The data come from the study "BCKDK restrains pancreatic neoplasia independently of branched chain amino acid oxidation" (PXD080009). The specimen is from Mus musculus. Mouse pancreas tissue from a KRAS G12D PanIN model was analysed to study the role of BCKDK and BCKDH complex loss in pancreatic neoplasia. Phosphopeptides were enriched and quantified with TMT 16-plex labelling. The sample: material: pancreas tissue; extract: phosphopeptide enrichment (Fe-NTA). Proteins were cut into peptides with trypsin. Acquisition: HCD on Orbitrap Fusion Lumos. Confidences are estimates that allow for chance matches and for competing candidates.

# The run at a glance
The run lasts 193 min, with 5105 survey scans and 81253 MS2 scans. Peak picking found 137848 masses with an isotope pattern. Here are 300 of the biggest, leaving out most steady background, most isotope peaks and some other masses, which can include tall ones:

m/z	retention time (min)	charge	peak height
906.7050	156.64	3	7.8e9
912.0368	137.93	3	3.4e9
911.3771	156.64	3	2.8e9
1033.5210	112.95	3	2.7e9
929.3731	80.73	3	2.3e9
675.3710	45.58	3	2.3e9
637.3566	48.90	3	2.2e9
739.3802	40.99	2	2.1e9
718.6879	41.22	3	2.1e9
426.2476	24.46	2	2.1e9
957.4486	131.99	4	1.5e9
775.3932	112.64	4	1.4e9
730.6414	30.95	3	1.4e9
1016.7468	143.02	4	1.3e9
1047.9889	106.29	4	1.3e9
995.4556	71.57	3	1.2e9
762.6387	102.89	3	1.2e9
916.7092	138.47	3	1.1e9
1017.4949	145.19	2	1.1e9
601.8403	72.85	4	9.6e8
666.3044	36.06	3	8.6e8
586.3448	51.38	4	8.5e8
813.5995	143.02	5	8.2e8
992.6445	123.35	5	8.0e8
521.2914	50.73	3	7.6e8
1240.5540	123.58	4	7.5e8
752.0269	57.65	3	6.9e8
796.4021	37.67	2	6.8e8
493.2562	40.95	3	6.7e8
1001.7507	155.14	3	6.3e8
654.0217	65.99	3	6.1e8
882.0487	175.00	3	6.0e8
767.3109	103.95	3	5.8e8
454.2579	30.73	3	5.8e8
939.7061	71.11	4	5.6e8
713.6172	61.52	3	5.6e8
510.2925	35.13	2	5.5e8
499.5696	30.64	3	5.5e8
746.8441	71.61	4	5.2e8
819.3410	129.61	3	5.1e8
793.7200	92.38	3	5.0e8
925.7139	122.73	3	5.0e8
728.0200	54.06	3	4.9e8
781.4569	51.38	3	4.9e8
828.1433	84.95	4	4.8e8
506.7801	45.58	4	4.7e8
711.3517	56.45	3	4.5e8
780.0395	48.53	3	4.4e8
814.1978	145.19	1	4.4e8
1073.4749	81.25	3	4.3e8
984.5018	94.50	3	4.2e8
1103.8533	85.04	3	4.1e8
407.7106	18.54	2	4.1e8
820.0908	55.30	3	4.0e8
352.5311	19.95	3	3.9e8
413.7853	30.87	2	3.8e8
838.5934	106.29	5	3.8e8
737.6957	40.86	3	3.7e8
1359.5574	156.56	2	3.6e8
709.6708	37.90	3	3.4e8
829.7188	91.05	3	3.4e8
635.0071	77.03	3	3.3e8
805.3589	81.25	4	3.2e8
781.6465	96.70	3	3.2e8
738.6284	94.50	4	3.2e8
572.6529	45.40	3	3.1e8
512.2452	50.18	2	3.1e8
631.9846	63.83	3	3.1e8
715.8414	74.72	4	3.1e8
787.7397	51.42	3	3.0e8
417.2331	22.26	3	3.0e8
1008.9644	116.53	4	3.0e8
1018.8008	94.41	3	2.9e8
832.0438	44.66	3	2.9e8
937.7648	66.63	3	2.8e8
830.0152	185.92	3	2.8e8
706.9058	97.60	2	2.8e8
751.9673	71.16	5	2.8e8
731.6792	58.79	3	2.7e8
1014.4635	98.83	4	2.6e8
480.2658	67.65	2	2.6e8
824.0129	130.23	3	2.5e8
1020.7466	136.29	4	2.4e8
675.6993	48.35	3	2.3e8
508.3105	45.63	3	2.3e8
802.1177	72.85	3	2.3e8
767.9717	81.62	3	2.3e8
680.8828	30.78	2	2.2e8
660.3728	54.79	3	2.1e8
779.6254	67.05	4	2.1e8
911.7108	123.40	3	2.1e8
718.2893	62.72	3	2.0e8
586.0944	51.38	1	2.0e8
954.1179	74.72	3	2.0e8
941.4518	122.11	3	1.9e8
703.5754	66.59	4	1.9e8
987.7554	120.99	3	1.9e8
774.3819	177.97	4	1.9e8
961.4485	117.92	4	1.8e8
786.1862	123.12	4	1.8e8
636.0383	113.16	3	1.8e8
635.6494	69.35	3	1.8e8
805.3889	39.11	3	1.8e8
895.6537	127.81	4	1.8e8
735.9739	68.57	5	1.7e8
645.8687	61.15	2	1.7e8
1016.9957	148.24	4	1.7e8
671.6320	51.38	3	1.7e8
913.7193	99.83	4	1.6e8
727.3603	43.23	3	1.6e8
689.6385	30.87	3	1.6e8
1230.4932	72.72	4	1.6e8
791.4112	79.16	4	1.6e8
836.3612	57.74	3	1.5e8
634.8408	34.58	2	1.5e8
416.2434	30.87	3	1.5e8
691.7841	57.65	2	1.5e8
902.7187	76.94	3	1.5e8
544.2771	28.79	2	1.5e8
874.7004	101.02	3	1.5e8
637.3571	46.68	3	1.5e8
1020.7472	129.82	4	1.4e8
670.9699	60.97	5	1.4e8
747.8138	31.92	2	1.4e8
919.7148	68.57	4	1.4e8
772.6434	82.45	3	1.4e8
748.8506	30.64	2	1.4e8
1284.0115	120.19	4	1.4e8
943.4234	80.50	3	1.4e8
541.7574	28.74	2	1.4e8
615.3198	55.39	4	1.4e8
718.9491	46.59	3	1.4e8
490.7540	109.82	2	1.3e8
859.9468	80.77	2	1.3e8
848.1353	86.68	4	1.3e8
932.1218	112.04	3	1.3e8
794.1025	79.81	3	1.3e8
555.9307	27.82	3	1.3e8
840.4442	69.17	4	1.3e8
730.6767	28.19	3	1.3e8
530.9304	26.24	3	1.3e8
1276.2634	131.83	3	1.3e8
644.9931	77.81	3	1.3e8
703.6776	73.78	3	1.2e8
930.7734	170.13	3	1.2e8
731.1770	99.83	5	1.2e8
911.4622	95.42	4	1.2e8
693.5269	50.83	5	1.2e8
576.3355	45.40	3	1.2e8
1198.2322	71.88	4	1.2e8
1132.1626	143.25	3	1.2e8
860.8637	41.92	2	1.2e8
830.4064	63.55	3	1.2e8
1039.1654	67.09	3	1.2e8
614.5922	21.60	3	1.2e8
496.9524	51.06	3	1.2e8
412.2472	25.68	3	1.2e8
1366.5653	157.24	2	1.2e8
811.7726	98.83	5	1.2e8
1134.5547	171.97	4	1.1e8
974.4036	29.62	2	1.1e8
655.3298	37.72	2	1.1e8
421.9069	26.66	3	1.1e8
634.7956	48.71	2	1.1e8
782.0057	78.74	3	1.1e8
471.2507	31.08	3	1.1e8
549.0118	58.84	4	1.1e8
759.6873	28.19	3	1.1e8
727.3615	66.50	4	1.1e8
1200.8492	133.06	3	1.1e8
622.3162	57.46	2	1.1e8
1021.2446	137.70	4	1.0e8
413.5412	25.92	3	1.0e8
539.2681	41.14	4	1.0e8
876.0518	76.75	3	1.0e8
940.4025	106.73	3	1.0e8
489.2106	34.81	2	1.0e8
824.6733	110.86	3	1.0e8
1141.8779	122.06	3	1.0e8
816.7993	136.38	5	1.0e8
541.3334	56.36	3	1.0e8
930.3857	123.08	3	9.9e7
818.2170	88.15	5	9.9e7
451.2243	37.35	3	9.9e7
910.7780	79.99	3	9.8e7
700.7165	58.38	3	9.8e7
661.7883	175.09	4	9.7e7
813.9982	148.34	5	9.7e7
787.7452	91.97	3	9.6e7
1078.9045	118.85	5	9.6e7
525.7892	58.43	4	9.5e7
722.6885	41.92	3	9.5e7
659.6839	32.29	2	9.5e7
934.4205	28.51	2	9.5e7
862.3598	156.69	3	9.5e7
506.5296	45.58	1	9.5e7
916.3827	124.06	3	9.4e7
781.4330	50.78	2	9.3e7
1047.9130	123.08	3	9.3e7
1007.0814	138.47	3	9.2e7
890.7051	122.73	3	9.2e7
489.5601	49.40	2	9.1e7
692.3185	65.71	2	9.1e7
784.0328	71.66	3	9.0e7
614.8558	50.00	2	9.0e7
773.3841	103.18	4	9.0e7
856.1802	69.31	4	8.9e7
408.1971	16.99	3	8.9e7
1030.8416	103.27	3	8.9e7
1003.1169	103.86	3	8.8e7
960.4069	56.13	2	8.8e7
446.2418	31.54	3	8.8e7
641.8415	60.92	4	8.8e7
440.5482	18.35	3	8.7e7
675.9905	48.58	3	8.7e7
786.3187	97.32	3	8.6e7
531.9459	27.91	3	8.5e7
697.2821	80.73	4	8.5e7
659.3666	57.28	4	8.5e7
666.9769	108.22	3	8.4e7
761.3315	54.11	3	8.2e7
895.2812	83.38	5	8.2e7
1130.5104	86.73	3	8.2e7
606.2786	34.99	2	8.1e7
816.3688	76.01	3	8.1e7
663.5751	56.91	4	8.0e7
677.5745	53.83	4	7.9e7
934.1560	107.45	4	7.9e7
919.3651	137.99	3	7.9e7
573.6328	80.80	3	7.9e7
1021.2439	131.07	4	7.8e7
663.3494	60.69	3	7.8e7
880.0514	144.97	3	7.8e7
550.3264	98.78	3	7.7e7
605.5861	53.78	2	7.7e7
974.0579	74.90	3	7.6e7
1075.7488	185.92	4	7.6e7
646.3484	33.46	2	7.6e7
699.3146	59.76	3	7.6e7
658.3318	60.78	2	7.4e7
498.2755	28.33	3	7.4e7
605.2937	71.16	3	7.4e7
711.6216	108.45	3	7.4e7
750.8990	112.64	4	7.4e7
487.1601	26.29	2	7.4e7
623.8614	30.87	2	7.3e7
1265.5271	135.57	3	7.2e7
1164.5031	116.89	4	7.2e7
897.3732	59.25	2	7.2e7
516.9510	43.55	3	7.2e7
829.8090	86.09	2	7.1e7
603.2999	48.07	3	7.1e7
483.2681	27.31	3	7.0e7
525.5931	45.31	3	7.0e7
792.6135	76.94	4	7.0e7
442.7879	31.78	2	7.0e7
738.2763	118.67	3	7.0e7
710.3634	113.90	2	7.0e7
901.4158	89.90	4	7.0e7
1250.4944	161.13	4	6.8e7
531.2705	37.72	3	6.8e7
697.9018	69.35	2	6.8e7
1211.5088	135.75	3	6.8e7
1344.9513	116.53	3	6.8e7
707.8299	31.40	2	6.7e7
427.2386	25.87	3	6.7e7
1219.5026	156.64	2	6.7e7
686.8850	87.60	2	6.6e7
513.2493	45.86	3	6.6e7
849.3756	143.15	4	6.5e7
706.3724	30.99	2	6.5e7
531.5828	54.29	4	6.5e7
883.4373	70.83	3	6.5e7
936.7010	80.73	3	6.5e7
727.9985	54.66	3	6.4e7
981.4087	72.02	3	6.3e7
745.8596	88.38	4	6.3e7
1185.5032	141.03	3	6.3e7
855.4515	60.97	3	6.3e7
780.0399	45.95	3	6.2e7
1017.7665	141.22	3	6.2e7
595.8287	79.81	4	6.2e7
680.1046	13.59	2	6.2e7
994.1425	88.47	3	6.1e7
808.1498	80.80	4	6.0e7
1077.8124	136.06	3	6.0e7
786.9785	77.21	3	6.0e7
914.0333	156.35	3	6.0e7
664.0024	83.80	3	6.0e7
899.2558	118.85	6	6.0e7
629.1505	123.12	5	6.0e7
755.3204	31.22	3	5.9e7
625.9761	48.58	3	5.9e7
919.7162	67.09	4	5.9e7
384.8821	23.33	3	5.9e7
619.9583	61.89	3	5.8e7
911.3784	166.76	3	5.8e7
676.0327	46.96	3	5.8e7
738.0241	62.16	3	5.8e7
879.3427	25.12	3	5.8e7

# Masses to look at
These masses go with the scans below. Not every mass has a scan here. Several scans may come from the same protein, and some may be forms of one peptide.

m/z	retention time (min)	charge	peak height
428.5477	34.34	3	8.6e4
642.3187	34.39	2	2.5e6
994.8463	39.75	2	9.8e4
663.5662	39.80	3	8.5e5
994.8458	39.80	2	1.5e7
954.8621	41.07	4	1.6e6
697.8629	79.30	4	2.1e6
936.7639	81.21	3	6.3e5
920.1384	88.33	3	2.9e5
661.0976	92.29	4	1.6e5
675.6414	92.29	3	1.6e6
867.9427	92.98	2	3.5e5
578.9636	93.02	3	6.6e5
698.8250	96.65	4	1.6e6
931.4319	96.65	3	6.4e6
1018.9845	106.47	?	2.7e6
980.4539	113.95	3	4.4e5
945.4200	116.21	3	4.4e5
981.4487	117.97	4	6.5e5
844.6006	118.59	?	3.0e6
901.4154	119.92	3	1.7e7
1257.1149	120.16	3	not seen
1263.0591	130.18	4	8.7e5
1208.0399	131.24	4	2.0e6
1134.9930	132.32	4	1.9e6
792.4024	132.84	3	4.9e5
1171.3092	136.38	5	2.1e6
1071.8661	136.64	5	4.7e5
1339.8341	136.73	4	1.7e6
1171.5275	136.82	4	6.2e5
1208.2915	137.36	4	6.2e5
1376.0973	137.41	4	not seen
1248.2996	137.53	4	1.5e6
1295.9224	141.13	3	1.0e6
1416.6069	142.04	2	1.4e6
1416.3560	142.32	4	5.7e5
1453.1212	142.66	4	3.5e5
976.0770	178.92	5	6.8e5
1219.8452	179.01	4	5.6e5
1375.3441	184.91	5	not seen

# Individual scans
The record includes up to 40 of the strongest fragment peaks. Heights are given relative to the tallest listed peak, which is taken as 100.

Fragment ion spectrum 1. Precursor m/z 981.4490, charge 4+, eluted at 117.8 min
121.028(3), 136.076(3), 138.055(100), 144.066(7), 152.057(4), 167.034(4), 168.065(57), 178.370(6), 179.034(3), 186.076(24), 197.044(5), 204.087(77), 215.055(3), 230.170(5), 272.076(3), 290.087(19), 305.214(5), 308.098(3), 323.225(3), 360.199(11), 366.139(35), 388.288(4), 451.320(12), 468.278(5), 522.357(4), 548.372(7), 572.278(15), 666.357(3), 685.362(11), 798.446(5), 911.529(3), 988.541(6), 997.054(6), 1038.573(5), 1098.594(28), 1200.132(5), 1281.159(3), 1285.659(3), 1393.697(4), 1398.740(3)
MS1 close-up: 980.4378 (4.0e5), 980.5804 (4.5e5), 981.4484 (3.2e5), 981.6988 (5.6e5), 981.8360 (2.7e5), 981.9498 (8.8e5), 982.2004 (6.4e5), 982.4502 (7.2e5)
Match: (tmtpro)-YTGN(HexNAc4Hex5NeuGc1)ASALLILPDQGR
Assignment confidence: probable, 90%
Source protein: Serine protease inhibitor A3K (Serpina3k, P07759)
Peak identities: y3 = 360.20, y5 = 572.28, y6 = 685.36, y7 = 798.45, y8 = 911.53, b1 = 468.28, oxonium HexNAc fragment = 138.06, oxonium HexNAc fragment = 144.07, oxonium HexNAc-2H2O = 168.07, oxonium HexNAc-H2O = 186.08, oxonium HexNAc = 204.09, oxonium NeuGc-H2O = 290.09, oxonium NeuGc = 308.10, oxonium HexHexNAc = 366.14, Y0++ = 997.05, Y1++ = 1098.59, Y2++ = 1200.13, Y3++ = 1281.16, imm Y = 136.08, whole tag = 305.21

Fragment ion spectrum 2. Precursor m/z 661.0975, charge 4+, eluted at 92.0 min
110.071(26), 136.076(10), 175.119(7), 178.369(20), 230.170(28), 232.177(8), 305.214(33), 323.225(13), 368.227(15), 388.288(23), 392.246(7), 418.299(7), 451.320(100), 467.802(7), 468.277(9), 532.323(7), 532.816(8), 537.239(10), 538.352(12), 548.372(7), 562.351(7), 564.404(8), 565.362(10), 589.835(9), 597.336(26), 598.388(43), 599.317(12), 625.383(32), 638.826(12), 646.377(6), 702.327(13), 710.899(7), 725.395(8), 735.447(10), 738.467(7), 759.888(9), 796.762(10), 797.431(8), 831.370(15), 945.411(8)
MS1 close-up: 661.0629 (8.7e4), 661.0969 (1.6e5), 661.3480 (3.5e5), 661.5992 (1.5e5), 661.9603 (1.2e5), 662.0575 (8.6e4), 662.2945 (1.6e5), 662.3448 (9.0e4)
Match: (tmtpro)-NK(tmtpro)T(ph)EDLEATSEHFK(tmtpro)
Assignment confidence: confident, 99%
Source protein: Vesicle-associated membrane protein 8 (Vamp8, O70404)
Peak identities: y1 = 451.32, y2 = 598.39, y3 = 735.45, y3++ = 368.23, b5++ = 638.83, b7++ = 759.89, b3-H3PO4++ = 467.80, b4-H3PO4++ = 532.32, b5-H3PO4++ = 589.84, b6-H3PO4++ = 646.38, b7-H3PO4++ = 710.90, imm H = 110.07, whole tag = 305.21

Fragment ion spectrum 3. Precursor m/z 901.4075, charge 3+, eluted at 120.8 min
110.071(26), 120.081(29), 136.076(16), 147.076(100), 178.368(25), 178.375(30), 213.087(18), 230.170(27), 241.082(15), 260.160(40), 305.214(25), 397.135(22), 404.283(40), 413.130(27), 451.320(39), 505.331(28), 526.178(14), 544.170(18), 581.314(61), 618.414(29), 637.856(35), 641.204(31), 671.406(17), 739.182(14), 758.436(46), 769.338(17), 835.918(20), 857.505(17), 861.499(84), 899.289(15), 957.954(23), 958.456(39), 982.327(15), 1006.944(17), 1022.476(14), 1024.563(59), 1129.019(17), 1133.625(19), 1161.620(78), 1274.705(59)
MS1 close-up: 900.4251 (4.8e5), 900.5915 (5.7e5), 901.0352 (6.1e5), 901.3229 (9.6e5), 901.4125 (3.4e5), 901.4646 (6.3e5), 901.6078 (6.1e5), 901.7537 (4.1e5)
Match: (tmtpro)-VTLQDYHLPDS(ph)DEDEETAIQ
Assignment confidence: confident, 99%
Source protein: Abscission/NoCut checkpoint regulator (Zfyve19, Q9DAZ9)
Peak identities: y1 = 147.08, y2 = 260.16, b1 = 404.28, b2 = 505.33, b3 = 618.41, b5 = 861.50, b6 = 1024.56, b7 = 1161.62, b7++ = 581.31, b8 = 1274.71, b8++ = 637.86, b14++ = 1006.94, b12-H3PO4++ = 835.92, b14-H3PO4++ = 957.95, b15-H3PO4++ = 1022.48, a7 = 1133.63, internal PD = 213.09, internal PDS(ph)DED = 739.18, imm H = 110.07, imm Y = 136.08, whole tag = 305.21, b14-H3PO4++ iso1 = 958.46

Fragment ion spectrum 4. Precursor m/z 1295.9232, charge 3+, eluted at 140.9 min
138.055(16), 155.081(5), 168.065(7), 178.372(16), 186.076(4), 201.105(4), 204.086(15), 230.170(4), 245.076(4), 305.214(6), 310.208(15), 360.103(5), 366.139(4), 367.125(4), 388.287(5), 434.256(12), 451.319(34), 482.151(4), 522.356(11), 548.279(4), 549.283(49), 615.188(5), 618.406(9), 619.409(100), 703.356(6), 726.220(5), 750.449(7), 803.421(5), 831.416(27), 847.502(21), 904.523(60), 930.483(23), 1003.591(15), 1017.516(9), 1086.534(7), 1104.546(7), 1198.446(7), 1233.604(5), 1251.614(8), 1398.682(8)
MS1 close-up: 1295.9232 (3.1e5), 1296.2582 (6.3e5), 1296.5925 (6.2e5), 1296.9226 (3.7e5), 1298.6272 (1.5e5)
Match: (tmtpro)-EDPGQVSSFFNS(ph)EEAESGEDEDIVGPMPAK(tmtpro)
Assignment confidence: possible, 50%
Close rivals: (tmtpro)-EDPGQVSSFFNSEEAES(ph)GEDEDIVGPMPAK(tmtpro) [possible, 45%]
Source protein: GPALPP motifs-containing protein 1 (Gpalpp1, Q69ZC8)
Peak identities (first sequence): y1 = 451.32, y2 = 522.36, y3 = 619.41, y3++ = 310.21, y4 = 750.45, y5 = 847.50, y6 = 904.52, y7 = 1003.59, b1 = 434.26, b2 = 549.28, b4 = 703.36, b5 = 831.42, b6 = 930.48, b7 = 1017.52, b8 = 1104.55, b9 = 1251.61, b10 = 1398.68, b8-H2O = 1086.53, b9-H2O = 1233.60, a5 = 803.42, internal PG = 155.08, internal ED = 245.08, internal DED = 360.10, whole tag = 305.21

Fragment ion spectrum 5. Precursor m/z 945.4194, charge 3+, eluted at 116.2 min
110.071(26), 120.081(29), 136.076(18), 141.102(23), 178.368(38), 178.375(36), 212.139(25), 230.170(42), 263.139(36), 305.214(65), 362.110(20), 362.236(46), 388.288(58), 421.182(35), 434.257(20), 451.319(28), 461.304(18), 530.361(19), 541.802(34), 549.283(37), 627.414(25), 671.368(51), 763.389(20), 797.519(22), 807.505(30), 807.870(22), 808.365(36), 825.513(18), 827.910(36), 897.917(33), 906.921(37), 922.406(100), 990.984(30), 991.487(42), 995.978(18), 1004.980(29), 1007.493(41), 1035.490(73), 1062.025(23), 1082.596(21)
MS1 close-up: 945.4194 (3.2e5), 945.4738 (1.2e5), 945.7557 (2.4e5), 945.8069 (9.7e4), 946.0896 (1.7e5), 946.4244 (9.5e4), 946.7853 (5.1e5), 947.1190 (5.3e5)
Match: unassigned

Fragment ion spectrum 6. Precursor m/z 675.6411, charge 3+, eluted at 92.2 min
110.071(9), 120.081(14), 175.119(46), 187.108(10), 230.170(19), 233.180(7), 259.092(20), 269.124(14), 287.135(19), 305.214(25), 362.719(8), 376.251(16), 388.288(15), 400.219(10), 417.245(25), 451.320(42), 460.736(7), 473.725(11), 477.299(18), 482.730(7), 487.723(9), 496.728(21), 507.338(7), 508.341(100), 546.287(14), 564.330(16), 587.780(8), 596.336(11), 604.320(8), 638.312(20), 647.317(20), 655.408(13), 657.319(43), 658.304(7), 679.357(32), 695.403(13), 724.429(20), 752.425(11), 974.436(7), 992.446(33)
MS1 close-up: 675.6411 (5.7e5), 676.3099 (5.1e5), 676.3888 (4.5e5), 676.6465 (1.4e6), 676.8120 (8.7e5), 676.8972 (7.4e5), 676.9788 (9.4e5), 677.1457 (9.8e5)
Match: (tmtpro)-ATSDES(ph)DIS(ph)FGK(tmtpro)
Assignment confidence: confident, 99%
Source protein: Claudin-15 (Cldn15, Q9Z0S5)
Peak identities: y1 = 451.32, y2 = 508.34, y3 = 655.41, b1 = 376.25, b2 = 477.30, b3 = 564.33, b4 = 679.36, y4-H3PO4 = 724.43, y4-H3PO4++ = 362.72, b7-H3PO4 = 992.45, imm F = 120.08, whole tag = 305.21

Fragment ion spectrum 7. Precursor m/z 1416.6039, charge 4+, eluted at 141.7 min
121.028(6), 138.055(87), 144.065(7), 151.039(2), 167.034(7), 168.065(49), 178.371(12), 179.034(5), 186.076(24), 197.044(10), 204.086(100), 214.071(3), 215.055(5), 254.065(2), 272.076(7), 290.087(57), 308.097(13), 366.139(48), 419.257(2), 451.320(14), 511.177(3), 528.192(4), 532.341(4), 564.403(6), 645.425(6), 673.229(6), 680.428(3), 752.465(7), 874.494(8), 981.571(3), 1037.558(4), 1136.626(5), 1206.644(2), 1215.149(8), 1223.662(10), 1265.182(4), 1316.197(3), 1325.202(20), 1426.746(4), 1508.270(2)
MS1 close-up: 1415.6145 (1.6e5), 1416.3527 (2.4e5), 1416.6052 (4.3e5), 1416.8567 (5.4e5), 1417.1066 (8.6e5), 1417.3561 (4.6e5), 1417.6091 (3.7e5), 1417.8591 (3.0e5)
Match: (tmtpro)-NLINDYVSN(HexNAc5Hex6NeuGc4)QTQGMIK(tmtpro) via the M+1 peak
Assignment confidence: probable, 90%
Source protein: Serine protease inhibitor A3K (Serpina3k, P07759)
Peak identities: y1 = 451.32, y2 = 564.40, y4 = 752.47, y6 = 981.57, b1 = 419.26, b2 = 532.34, b3 = 645.43, b5 = 874.49, b6 = 1037.56, b7 = 1136.63, b8 = 1223.66, oxonium HexNAc fragment = 138.06, oxonium HexNAc fragment = 144.07, oxonium HexNAc-2H2O = 168.07, oxonium HexNAc-H2O = 186.08, oxonium HexNAc = 204.09, oxonium NeuGc-H2O = 290.09, oxonium NeuGc = 308.10, oxonium HexHexNAc = 366.14, oxonium Hex2HexNAc = 528.19, Y1++ = 1325.20, Y2++ = 1426.75

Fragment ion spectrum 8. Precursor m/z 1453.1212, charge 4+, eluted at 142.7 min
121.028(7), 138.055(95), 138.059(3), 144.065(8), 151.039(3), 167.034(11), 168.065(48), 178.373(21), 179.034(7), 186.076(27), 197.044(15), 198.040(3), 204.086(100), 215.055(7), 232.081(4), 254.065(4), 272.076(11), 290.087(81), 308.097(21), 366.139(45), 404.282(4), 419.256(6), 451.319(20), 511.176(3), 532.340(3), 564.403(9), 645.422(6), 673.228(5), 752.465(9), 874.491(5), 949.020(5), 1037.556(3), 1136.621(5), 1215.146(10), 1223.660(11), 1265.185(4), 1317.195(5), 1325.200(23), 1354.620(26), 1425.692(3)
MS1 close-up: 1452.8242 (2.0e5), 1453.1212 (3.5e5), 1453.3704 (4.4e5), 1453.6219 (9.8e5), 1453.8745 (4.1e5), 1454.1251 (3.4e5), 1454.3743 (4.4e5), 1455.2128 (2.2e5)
Match: no reliable match

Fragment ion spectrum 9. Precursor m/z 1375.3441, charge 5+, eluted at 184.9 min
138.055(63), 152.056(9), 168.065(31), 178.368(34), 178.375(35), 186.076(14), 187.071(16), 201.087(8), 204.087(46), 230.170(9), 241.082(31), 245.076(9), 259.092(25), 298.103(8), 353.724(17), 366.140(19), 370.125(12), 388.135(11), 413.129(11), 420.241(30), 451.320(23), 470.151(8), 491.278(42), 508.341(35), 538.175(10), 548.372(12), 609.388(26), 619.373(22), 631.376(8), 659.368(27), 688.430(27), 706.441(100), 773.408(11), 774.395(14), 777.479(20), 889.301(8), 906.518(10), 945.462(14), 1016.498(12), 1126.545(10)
Match: unidentified

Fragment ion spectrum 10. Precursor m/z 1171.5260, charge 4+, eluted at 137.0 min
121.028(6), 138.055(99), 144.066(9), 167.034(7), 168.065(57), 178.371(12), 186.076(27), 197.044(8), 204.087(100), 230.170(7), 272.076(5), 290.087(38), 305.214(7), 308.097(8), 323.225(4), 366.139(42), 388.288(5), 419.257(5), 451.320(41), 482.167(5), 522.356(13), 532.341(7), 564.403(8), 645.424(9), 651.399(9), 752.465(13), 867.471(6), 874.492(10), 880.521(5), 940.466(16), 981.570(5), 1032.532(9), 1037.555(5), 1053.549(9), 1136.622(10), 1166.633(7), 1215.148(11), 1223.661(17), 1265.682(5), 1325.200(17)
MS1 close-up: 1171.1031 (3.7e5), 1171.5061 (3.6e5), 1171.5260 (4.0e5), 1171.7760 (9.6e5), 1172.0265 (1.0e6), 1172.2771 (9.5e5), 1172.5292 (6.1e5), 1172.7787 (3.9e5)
Match: unknown

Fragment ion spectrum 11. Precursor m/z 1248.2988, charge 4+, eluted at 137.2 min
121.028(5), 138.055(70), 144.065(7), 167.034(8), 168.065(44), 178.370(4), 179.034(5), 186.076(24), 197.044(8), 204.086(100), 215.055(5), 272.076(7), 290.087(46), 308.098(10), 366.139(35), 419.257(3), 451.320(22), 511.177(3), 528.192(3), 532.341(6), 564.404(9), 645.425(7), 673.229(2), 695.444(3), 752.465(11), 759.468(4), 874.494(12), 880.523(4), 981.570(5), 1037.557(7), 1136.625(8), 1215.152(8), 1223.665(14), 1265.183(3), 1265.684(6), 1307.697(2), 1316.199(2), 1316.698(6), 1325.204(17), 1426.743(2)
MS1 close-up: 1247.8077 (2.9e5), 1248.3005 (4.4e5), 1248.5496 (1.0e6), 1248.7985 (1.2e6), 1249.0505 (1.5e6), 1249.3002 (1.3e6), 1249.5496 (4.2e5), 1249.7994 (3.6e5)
Match: (tmtpro)-NLINDYVSN(HexNAc4Hex5NeuGc3)QTQGMIK(tmtpro)
Assignment confidence: probable, 90%
Source protein: Serine protease inhibitor A3K (Serpina3k, P07759)
Peak identities: y1 = 451.32, y2 = 564.40, y3 = 695.44, y4 = 752.47, y5 = 880.52, y6 = 981.57, b1 = 419.26, b2 = 532.34, b3 = 645.43, b4 = 759.47, b5 = 874.49, b6 = 1037.56, b7 = 1136.63, b8 = 1223.67, oxonium HexNAc fragment = 138.06, oxonium HexNAc fragment = 144.07, oxonium HexNAc-2H2O = 168.07, oxonium HexNAc-H2O = 186.08, oxonium HexNAc = 204.09, oxonium NeuGc-H2O = 290.09, oxonium NeuGc = 308.10, oxonium HexHexNAc = 366.14, oxonium Hex2HexNAc = 528.19, Y1++ = 1325.20, Y2++ = 1426.74

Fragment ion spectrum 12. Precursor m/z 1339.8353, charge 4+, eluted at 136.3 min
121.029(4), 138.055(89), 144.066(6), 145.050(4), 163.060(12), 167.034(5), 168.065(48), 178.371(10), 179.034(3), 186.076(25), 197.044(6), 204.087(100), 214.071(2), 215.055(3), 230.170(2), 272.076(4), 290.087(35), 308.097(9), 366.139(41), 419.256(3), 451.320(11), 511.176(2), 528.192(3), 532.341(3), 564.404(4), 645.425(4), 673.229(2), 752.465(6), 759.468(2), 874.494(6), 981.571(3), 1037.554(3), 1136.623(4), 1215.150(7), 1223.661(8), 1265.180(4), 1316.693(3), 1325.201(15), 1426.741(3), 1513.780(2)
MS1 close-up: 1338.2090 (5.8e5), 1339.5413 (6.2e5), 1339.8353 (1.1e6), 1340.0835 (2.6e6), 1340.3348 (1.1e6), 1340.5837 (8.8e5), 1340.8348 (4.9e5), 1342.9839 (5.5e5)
Match: (tmtpro)-NLINDYVSN(HexNAc5Hex6NeuGc3)QTQGMIK(tmtpro) via the M+1 peak
Assignment confidence: probable, 90%
Source protein: Serine protease inhibitor A3K (Serpina3k, P07759)
Peak identities: y1 = 451.32, y2 = 564.40, y4 = 752.47, y6 = 981.57, b1 = 419.26, b2 = 532.34, b3 = 645.43, b4 = 759.47, b5 = 874.49, b6 = 1037.55, b7 = 1136.62, b8 = 1223.66, oxonium HexNAc fragment = 138.06, oxonium HexNAc fragment = 144.07, oxonium HexNAc-2H2O = 168.07, oxonium HexNAc-H2O = 186.08, oxonium HexNAc = 204.09, oxonium NeuGc-H2O = 290.09, oxonium NeuGc = 308.10, oxonium HexHexNAc = 366.14, oxonium Hex2HexNAc = 528.19, Y1++ = 1325.20, Y2++ = 1426.74

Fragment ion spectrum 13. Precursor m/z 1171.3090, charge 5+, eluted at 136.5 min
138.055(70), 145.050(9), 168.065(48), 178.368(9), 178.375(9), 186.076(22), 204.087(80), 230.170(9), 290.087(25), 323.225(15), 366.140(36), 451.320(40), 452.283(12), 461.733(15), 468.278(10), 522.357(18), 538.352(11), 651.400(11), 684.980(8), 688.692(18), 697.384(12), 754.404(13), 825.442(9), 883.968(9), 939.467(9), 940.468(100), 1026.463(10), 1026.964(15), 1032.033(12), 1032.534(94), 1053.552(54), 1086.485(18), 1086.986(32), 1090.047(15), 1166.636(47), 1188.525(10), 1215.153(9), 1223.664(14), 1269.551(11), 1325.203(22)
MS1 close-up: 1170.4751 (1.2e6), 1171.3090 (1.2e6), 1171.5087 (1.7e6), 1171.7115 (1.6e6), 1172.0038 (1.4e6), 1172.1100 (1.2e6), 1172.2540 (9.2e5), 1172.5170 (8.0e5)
Match: no peptide assigned

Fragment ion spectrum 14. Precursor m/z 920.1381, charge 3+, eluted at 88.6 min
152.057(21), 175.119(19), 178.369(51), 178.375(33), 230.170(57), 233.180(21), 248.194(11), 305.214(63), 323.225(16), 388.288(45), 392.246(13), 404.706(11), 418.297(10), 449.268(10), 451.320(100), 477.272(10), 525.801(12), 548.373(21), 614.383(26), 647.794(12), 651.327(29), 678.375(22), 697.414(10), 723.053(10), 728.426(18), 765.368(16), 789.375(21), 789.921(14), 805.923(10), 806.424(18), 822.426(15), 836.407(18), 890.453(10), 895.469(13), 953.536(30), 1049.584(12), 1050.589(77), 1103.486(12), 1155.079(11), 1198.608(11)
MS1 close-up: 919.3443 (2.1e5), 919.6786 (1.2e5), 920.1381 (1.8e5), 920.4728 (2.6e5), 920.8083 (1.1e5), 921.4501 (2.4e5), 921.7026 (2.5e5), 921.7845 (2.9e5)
Match: (tmtpro)-GSSDNASK(tmtpro)WS(ph)PPQNYK(tmtpro)
Assignment confidence: confident, 98%
Source protein: Abscission/NoCut checkpoint regulator (Zfyve19, Q9DAZ9)
Peak identities: y1 = 451.32, y2 = 614.38, y3 = 728.43, y5 = 953.54, y5++ = 477.27, y6 = 1050.59, y6++ = 525.80, b2 = 449.27, b4 = 651.33, b5 = 765.37, b6 = 836.41, b8++ = 678.38, b10-H3PO4++ = 805.92, whole tag = 305.21, b10-H3PO4++ iso1 = 806.42

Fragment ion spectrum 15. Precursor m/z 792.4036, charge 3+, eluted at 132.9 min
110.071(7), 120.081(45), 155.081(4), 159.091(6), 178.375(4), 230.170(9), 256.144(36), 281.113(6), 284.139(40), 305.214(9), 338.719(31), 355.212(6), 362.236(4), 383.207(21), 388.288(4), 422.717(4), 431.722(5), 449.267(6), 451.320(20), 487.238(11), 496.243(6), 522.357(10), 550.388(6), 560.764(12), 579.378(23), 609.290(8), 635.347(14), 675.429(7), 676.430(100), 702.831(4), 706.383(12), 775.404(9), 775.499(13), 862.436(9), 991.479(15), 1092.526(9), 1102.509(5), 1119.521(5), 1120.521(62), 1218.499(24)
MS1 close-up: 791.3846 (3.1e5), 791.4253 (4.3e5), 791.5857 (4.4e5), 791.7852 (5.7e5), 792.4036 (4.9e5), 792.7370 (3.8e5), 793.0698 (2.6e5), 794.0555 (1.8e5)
Match: (tmtpro)-GSWAS(ph)SEEPWVVPGAK(tmtpro)
Assignment confidence: likely, 70%
Close rivals: (tmtpro)-GSWASS(ph)EEPWVVPGAK(tmtpro) [unlikely, 30%]
Source protein: ABI family member 3 binding protein (Abi3bp, A0A338P6S8)
Peak identities (first sequence): y1 = 451.32, y2 = 522.36, y3 = 579.38, y4 = 676.43, y4++ = 338.72, y5 = 775.50, b1 = 362.24, b2 = 449.27, b3 = 635.35, b4 = 706.38, b8 = 1218.50, b5-H3PO4 = 775.40, b6-H3PO4 = 862.44, b7-H3PO4 = 991.48, b8-H3PO4 = 1120.52, internal PG = 155.08, internal PW-CO = 256.14, internal PW = 284.14, internal PWV = 383.21, imm W = 159.09, whole tag = 305.21

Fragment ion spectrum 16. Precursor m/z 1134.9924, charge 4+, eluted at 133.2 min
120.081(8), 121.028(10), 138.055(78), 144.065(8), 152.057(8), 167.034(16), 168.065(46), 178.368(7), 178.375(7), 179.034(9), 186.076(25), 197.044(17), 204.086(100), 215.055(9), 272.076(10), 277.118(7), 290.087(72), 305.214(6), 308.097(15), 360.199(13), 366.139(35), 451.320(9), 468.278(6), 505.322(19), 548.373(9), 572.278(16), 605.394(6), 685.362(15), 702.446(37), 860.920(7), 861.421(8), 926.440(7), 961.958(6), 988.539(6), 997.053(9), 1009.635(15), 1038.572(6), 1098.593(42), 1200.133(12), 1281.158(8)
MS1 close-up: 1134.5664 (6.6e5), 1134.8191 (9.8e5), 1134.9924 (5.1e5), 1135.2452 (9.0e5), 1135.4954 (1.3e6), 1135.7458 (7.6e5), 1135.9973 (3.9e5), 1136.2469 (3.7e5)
Match: (tmtpro)-YTGN(HexNAc4Hex5NeuGc3)ASALLILPDQGR
Assignment confidence: probable, 90%
Source protein: Serine protease inhibitor A3K (Serpina3k, P07759)
Peak identities: y3 = 360.20, y5 = 572.28, y6 = 685.36, b1 = 468.28, oxonium HexNAc fragment = 138.06, oxonium HexNAc fragment = 144.07, oxonium HexNAc-2H2O = 168.07, oxonium HexNAc-H2O = 186.08, oxonium HexNAc = 204.09, oxonium NeuGc-H2O = 290.09, oxonium NeuGc = 308.10, oxonium HexHexNAc = 366.14, Y0++ = 997.05, Y1++ = 1098.59, Y2++ = 1200.13, Y3++ = 1281.16, whole tag = 305.21

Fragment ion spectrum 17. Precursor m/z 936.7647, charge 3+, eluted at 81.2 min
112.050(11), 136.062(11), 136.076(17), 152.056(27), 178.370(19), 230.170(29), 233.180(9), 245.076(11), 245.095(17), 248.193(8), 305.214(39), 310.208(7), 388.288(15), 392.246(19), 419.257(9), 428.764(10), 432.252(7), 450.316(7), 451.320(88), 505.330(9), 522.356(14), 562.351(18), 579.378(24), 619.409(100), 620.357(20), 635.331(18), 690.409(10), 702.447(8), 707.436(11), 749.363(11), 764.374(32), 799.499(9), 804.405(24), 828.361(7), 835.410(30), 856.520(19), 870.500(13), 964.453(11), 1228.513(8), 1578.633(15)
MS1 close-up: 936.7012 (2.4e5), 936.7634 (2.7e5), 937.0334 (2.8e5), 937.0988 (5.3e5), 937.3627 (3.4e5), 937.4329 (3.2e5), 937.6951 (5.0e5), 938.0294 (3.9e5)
Match: (tmtpro)-NSEEAES(ph)GEDEDIVGPM(ox)PAK(tmtpro)
Assignment confidence: probable, 85%
Close rivals: (tmtpro)-NSEEAES(ph)GEDEDIVGP(ox)MPAK(tmtpro) [unlikely, 15%]
Source protein: GPALPP motifs-containing protein 1 (Gpalpp1, Q69ZC8)
Peak identities (first sequence): y1 = 451.32, y2 = 522.36, y3 = 619.41, y3++ = 310.21, y5++ = 432.25, b1 = 419.26, b3 = 635.33, b4 = 764.37, b5 = 835.41, b6 = 964.45, y2-NH3 = 505.33, y4-CH4SO = 702.45, y5-CH4SO = 799.50, y6-CH4SO = 856.52, b12-H3PO4 = 1578.63, internal ED = 245.08, internal PM(ox) = 245.10, whole tag = 305.21

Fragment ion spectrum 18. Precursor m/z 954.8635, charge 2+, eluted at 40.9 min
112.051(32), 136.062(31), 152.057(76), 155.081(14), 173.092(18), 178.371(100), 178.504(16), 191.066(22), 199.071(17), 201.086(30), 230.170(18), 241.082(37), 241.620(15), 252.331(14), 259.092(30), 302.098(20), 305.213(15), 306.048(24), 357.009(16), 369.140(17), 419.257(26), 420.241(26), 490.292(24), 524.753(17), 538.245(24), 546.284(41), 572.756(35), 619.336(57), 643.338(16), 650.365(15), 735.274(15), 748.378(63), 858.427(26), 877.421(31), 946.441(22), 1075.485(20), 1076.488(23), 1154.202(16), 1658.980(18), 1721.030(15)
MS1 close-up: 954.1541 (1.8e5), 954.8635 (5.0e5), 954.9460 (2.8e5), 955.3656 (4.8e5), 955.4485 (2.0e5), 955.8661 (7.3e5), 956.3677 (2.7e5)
Match: (tmtpro)-NAEEES(ph)ESEAEEGD
Assignment confidence: confident, 98%
Source protein: eIF5-mimic protein 2 (Bzw1, Q9CQC6)
Peak identities: y2 = 191.07, b1 = 419.26, b2 = 490.29, b3 = 619.34, b4 = 748.38, b5 = 877.42, y3-H2O = 302.10, b6-H3PO4 = 946.44, b7-H3PO4 = 1075.49, whole tag = 305.21, b7-H3PO4 iso1 = 1076.49

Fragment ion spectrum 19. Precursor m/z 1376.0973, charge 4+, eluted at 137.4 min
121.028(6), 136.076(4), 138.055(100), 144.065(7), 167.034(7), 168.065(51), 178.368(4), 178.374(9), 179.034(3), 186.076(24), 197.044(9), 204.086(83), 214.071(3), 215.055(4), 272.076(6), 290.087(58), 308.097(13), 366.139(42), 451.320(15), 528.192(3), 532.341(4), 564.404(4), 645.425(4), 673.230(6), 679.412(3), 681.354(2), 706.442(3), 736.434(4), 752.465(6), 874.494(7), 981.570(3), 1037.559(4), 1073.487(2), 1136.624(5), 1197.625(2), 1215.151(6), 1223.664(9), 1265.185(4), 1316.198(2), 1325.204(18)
Match: unknown

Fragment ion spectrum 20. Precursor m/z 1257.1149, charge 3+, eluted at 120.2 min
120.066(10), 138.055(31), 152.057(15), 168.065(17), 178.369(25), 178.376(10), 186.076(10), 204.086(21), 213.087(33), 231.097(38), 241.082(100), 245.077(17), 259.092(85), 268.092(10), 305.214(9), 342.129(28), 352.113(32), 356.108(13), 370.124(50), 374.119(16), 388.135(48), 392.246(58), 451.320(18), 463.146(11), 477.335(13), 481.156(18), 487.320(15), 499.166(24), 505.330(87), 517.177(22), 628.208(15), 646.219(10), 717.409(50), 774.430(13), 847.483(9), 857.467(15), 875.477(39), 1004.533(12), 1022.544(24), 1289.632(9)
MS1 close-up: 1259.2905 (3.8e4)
Match: unknown

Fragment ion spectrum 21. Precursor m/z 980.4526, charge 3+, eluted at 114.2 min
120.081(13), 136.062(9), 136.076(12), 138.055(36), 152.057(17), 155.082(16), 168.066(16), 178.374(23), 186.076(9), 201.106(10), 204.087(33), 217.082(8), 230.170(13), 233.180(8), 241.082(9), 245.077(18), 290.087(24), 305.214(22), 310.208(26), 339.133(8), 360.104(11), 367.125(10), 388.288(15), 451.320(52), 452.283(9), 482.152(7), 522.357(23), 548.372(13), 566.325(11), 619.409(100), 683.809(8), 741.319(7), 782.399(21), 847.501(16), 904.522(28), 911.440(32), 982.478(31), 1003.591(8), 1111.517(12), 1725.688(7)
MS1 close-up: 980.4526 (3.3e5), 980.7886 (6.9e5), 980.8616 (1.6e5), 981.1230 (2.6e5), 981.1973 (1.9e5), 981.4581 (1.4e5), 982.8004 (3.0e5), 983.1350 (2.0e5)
Relative to scan 17, the neutral mass is about 131.06 Da heavier. Recurring here: scan 17's y1, y2, y3 and y3++.
Match: (tmtpro)-FNSEEAES(ph)GEDEDIVGPMPAK(tmtpro)
Assignment confidence: confident, 99%
Source protein: GPALPP motifs-containing protein 1 (Gpalpp1, Q69ZC8)
Peak identities: y1 = 451.32, y2 = 522.36, y3 = 619.41, y3++ = 310.21, y5 = 847.50, y6 = 904.52, y7 = 1003.59, b1 = 452.28, b2 = 566.33, b4 = 782.40, b5 = 911.44, b6 = 982.48, b7 = 1111.52, b13-H3PO4 = 1725.69, internal GP = 155.08, internal SE = 217.08, internal ED = 245.08, internal DED = 360.10, imm F = 120.08, whole tag = 305.21

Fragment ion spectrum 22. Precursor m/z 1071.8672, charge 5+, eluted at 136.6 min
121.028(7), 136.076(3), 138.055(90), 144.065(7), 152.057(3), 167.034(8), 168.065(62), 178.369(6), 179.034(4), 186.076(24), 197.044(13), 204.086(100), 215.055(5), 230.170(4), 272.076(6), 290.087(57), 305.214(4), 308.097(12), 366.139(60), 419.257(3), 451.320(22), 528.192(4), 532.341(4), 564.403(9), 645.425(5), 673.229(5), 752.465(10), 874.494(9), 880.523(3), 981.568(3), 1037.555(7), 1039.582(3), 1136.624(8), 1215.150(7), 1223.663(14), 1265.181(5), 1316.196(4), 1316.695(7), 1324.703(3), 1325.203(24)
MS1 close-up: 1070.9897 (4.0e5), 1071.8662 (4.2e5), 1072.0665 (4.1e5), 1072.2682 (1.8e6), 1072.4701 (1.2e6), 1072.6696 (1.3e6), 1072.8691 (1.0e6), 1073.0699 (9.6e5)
Match: not identified

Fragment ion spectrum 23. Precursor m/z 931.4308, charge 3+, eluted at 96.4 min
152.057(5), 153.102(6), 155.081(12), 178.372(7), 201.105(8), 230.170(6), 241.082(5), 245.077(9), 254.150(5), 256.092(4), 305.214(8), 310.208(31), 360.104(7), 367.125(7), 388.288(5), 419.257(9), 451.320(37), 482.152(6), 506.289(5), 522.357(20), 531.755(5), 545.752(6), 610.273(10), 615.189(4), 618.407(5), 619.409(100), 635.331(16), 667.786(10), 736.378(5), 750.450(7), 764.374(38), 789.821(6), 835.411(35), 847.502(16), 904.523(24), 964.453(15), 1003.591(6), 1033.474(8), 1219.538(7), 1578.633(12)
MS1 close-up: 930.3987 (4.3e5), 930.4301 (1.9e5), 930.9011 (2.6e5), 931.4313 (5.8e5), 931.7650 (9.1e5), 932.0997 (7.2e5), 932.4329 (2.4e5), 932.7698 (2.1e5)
Compared with scan 17, the neutral mass is about 16.00 Da lighter. The peaks in common include scan 17's b3, b4, b5, b6, y1, y2, y3 and y3++.
Match: (tmtpro)-NSEEAES(ph)GEDEDIVGPMPAK(tmtpro)
Assignment confidence: confident, 99%
Source protein: GPALPP motifs-containing protein 1 (Gpalpp1, Q69ZC8)
Peak identities: y1 = 451.32, y2 = 522.36, y3 = 619.41, y3++ = 310.21, y4 = 750.45, y5 = 847.50, y6 = 904.52, y7 = 1003.59, b1 = 419.26, b2 = 506.29, b3 = 635.33, b4 = 764.37, b5 = 835.41, b6 = 964.45, b7-H3PO4 = 1033.47, b9-H3PO4 = 1219.54, b12-H3PO4 = 1578.63, a4 = 736.38, internal GP = 155.08, internal ED = 245.08, internal VGP = 254.15, internal DED = 360.10, whole tag = 305.21

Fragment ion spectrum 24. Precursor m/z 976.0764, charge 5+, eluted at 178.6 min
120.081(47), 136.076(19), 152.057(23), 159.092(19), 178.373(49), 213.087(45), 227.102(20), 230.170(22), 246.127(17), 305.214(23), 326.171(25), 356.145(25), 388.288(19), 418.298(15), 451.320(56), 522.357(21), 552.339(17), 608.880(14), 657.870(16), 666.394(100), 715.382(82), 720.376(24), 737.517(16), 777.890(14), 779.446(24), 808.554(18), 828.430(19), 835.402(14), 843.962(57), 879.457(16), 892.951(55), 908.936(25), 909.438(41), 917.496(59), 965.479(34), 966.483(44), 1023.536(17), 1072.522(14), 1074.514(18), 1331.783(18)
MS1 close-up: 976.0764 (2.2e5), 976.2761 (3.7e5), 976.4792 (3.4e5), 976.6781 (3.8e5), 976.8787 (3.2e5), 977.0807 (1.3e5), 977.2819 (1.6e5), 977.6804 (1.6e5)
Match: (tmtpro)-K(tmtpro)APS(ph)EIDPEEFPDLAC(cam)LQSMIFDDDRYPEEQAK(tmtpro)
Assignment confidence: confident, 99%
Source protein: Tetratricopeptide repeat protein 4 (Ttc4, Q8R3H9)
Peak identities: y1 = 451.32, y2 = 522.36, y9++ = 720.38, y10++ = 777.89, y11++ = 835.40, y12++ = 908.94, y13++ = 965.48, y15++ = 1074.51, b1 = 737.52, b2 = 808.55, b6++ = 657.87, b7++ = 715.38, b9++ = 828.43, b10++ = 892.95, b11++ = 966.48, b13++ = 1072.52, b5-H3PO4++ = 552.34, b6-H3PO4++ = 608.88, b7-H3PO4 = 1331.78, b7-H3PO4++ = 666.39, b10-H3PO4++ = 843.96, b11-H3PO4++ = 917.50, b13-H3PO4++ = 1023.54, internal DP = 213.09, internal PE = 227.10, internal IDP = 326.17, internal PEE = 356.15, imm F = 120.08, imm Y = 136.08, whole tag = 305.21, y12++ iso1 = 909.44

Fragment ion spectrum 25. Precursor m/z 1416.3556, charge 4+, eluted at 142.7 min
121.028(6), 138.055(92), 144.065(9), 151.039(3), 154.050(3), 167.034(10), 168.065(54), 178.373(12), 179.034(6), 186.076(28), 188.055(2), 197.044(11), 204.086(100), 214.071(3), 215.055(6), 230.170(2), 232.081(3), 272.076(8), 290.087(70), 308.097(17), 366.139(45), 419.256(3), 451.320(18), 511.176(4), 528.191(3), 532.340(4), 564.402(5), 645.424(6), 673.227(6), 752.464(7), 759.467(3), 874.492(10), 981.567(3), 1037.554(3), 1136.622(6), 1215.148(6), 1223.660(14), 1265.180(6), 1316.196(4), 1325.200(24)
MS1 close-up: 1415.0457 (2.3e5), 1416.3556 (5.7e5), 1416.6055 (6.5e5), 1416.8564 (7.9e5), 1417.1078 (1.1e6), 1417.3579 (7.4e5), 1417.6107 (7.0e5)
Match: no reliable match

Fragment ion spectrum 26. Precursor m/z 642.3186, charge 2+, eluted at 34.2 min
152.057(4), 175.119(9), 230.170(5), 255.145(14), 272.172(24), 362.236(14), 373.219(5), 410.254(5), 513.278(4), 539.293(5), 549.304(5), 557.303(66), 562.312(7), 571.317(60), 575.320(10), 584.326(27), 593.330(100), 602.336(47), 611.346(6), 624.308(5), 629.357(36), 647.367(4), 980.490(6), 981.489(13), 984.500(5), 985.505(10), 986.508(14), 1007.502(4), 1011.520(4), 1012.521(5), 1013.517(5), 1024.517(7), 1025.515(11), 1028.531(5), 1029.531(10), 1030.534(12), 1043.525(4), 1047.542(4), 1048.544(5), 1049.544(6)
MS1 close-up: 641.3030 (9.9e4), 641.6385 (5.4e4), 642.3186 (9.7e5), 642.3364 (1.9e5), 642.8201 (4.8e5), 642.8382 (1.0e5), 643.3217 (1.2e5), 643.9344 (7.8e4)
Match: (tmtpro)-GPTS(ph)PSTPR
Assignment confidence: probable, 95%
Source protein: Neural proliferation differentiation and control protein 1 (Npdc1, Q64322)
Peak identities: y1 = 175.12, y2 = 272.17, y3 = 373.22, y5 = 557.30, b1 = 362.24, y2-NH3 = 255.15, y5-H2O = 539.29, b4-H3PO4 = 629.36, p-H3PO4++ = 593.33

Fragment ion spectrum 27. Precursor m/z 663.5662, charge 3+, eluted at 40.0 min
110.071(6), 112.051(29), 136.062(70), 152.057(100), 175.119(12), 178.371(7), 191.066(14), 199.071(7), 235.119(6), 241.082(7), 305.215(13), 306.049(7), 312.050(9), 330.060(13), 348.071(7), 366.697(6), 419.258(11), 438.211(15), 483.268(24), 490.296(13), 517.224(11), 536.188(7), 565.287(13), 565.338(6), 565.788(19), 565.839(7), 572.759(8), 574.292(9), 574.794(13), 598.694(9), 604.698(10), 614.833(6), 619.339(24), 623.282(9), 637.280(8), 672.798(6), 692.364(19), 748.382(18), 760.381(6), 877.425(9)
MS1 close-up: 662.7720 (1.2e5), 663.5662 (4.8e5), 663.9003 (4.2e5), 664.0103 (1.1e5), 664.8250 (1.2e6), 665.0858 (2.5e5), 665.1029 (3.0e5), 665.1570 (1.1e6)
Against scan 18, this peptide measures about 79.96 Da heavier. Shared peaks include that scan's b1, b2, b3, b4, b5 and y2.
Match: (tmtpro)-NAEEES(ph)ES(ph)EAEEGD
Assignment confidence: probable, 90%
Source protein: eIF5-mimic protein 2 (Bzw1, Q9CQC6)
Peak identities: y2 = 191.07, b1 = 419.26, b2 = 490.30, b3 = 619.34, b4 = 748.38, b5 = 877.43, whole tag = 305.22

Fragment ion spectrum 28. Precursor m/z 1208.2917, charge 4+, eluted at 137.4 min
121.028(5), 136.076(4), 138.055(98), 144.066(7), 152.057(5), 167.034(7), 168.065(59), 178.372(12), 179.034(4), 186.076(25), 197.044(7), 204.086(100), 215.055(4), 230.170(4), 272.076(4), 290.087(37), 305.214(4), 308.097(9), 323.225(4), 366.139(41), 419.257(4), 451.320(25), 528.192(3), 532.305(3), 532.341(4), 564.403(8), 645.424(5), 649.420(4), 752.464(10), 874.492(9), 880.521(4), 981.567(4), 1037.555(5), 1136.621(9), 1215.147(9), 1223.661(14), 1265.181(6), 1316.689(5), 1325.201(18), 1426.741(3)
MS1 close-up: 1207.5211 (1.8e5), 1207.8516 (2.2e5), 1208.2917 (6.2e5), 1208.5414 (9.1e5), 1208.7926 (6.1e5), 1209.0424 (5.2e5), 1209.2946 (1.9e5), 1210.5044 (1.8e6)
Match: (tmtpro)-NLINDYVSNQTQGMIK(tmtpro) plus an N-glycan near 2384 Da; its composition is open
Assignment confidence: probable, 90%
Source protein: Serine protease inhibitor A3K (Serpina3k, P07759)
Peak identities: y1 = 451.32, y2 = 564.40, y4 = 752.46, y5 = 880.52, y6 = 981.57, b1 = 419.26, b2 = 532.34, b3 = 645.42, b5 = 874.49, b6 = 1037.56, b7 = 1136.62, b8 = 1223.66, oxonium HexNAc fragment = 138.06, oxonium HexNAc fragment = 144.07, oxonium HexNAc-2H2O = 168.07, oxonium HexNAc-H2O = 186.08, oxonium HexNAc = 204.09, oxonium HexHexNAc = 366.14, oxonium Hex2HexNAc = 528.19, Y1++ = 1325.20, Y2++ = 1426.74, imm Y = 136.08, whole tag = 305.21

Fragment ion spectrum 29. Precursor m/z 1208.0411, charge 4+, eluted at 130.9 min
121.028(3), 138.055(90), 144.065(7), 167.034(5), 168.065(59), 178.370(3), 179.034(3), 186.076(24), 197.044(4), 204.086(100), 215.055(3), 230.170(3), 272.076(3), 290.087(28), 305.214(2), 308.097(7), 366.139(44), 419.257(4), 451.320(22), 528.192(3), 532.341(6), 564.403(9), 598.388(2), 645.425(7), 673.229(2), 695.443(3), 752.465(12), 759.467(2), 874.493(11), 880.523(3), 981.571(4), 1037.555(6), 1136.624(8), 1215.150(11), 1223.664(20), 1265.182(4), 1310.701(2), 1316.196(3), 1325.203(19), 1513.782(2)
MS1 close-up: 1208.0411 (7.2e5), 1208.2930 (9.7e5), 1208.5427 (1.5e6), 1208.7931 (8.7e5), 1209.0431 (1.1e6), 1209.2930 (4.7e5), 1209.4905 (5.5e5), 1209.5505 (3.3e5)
Match: none found

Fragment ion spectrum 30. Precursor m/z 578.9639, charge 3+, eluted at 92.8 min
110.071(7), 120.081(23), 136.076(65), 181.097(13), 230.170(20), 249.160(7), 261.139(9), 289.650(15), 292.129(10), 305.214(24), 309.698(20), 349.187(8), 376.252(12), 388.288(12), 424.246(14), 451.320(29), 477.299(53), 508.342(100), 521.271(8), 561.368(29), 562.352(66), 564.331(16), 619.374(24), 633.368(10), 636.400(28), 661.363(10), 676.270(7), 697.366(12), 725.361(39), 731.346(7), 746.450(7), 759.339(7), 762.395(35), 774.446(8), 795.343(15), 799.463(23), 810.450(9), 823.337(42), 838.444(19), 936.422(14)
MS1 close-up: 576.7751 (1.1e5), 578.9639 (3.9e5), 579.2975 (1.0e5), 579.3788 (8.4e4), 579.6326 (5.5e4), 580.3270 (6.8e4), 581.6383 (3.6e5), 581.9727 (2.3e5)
Match: (tmtpro)-M(ox)S(ph)GFIYQGK(tmtpro)
Assignment confidence: confident, 99%
Source protein: Rho guanine nucleotide exchange factor 7 (Arhgef7, Q9ES28)
Peak identities: y1 = 451.32, y2 = 508.34, y3 = 636.40, y4 = 799.46, b3 = 676.27, b4 = 823.34, b5 = 936.42, y3-NH3 = 619.37, b2-H3PO4 = 521.27, b4-H3PO4 = 725.36, b4-CH4SO = 759.34, b5-H3PO4 = 838.44, a4 = 795.34, internal YQ = 292.13, imm F = 120.08, imm Y = 136.08, whole tag = 305.21

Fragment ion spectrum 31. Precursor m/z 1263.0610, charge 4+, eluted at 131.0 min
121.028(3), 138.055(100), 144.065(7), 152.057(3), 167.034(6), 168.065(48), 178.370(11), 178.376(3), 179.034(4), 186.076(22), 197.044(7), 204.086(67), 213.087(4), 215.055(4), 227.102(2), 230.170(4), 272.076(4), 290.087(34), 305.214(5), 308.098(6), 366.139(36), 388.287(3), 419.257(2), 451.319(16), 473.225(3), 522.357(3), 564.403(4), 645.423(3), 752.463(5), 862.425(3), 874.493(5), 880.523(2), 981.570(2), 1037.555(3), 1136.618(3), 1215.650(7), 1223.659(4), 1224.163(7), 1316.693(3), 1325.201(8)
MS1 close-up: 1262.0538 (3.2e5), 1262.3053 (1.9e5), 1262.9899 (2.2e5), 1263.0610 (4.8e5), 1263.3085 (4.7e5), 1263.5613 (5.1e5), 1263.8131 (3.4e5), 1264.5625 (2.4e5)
Match: no confident match

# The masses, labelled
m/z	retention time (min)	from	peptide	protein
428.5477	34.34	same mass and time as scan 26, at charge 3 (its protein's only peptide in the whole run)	(tmtpro)-GPTS(ph)PSTPR	Npdc1 (rests on one peptide)
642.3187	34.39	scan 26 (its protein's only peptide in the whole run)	(tmtpro)-GPTS(ph)PSTPR	Npdc1 (rests on one peptide)
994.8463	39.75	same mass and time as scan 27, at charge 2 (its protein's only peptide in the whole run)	(tmtpro)-NAEEES(ph)ES(ph)EAEEGD	Bzw1 (rests on one peptide)
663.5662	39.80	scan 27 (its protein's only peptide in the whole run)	(tmtpro)-NAEEES(ph)ES(ph)EAEEGD	Bzw1 (rests on one peptide)
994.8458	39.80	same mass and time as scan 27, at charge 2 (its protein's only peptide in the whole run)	(tmtpro)-NAEEES(ph)ES(ph)EAEEGD	Bzw1 (rests on one peptide)
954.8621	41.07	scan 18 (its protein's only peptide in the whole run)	(tmtpro)-NAEEES(ph)ESEAEEGD	Bzw1 (rests on one peptide)
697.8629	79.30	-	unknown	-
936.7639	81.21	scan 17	(tmtpro)-NSEEAES(ph)GEDEDIVGPM(ox)PAK(tmtpro) (site uncertain)	Gpalpp1
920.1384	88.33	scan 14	(tmtpro)-GSSDNASK(tmtpro)WS(ph)PPQNYK(tmtpro)	Zfyve19
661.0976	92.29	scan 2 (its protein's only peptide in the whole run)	(tmtpro)-NK(tmtpro)T(ph)EDLEATSEHFK(tmtpro)	Vamp8 (rests on one peptide)
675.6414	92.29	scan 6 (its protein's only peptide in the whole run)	(tmtpro)-ATSDES(ph)DIS(ph)FGK(tmtpro)	Cldn15 (rests on one peptide)
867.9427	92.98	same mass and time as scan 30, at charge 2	(tmtpro)-M(ox)S(ph)GFIYQGK(tmtpro)	Arhgef7
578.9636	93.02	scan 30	(tmtpro)-M(ox)S(ph)GFIYQGK(tmtpro)	Arhgef7
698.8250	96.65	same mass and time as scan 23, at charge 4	(tmtpro)-NSEEAES(ph)GEDEDIVGPMPAK(tmtpro)	Gpalpp1
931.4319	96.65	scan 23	(tmtpro)-NSEEAES(ph)GEDEDIVGPMPAK(tmtpro)	Gpalpp1
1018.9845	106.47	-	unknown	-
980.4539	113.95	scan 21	(tmtpro)-FNSEEAES(ph)GEDEDIVGPMPAK(tmtpro)	Gpalpp1
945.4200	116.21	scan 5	unknown	-
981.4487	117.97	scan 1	(tmtpro)-YTGN(HexNAc4Hex5NeuGc1)ASALLILPDQGR	Serpina3k
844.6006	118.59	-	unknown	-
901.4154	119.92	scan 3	(tmtpro)-VTLQDYHLPDS(ph)DEDEETAIQ	Zfyve19
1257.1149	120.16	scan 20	unknown	-
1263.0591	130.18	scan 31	unknown	-
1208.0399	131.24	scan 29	unknown	-
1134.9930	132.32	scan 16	(tmtpro)-YTGN(HexNAc4Hex5NeuGc3)ASALLILPDQGR	Serpina3k
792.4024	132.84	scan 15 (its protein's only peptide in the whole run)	(tmtpro)-GSWAS(ph)SEEPWVVPGAK(tmtpro) (site uncertain)	Abi3bp (rests on one peptide)
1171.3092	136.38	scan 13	unknown	-
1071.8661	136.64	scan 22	unknown	-
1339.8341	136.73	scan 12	(tmtpro)-NLINDYVSN(HexNAc5Hex6NeuGc3)QTQGMIK(tmtpro) via the M+1 peak	Serpina3k
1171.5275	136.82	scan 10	unknown	-
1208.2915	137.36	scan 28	(tmtpro)-NLINDYVSNQTQGMIK(tmtpro) carrying about 2384 Da of N-glycan of unsettled composition	Serpina3k
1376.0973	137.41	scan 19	unknown	-
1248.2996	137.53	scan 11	(tmtpro)-NLINDYVSN(HexNAc4Hex5NeuGc3)QTQGMIK(tmtpro)	Serpina3k
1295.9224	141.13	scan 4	(tmtpro)-EDPGQVSSFFNS(ph)EEAESGEDEDIVGPMPAK(tmtpro) (site uncertain)	Gpalpp1
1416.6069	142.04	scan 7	(tmtpro)-NLINDYVSN(HexNAc5Hex6NeuGc4)QTQGMIK(tmtpro) via the M+1 peak	Serpina3k
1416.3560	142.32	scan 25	unknown	-
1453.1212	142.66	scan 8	unknown	-
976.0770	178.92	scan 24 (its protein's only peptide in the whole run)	(tmtpro)-K(tmtpro)APS(ph)EIDPEEFPDLAC(cam)LQSMIFDDDRYPEEQAK(tmtpro)	Ttc4 (rests on one peptide)
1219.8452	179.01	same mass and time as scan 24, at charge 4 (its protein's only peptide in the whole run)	(tmtpro)-K(tmtpro)APS(ph)EIDPEEFPDLAC(cam)LQSMIFDDDRYPEEQAK(tmtpro)	Ttc4 (rests on one peptide)
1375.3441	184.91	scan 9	unknown	-

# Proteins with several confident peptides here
- Scans 1, 7, 11, 12, 16 and 28: 2 peptides of Serine protease inhibitor A3K (Serpina3k, P07759). These scans cover residues 177-192 and 267-282 of its 418 residues.
- Scans 3 and 14: 2 peptides of Abscission/NoCut checkpoint regulator (Zfyve19, Q9DAZ9). These scans cover residues 60-75 and 270-289 of its 389 residues.
- Scans 4, 17, 21 and 23: 3 peptides of GPALPP motifs-containing protein 1 (Gpalpp1, Q69ZC8). These scans cover residues 130-159 of its 346 residues.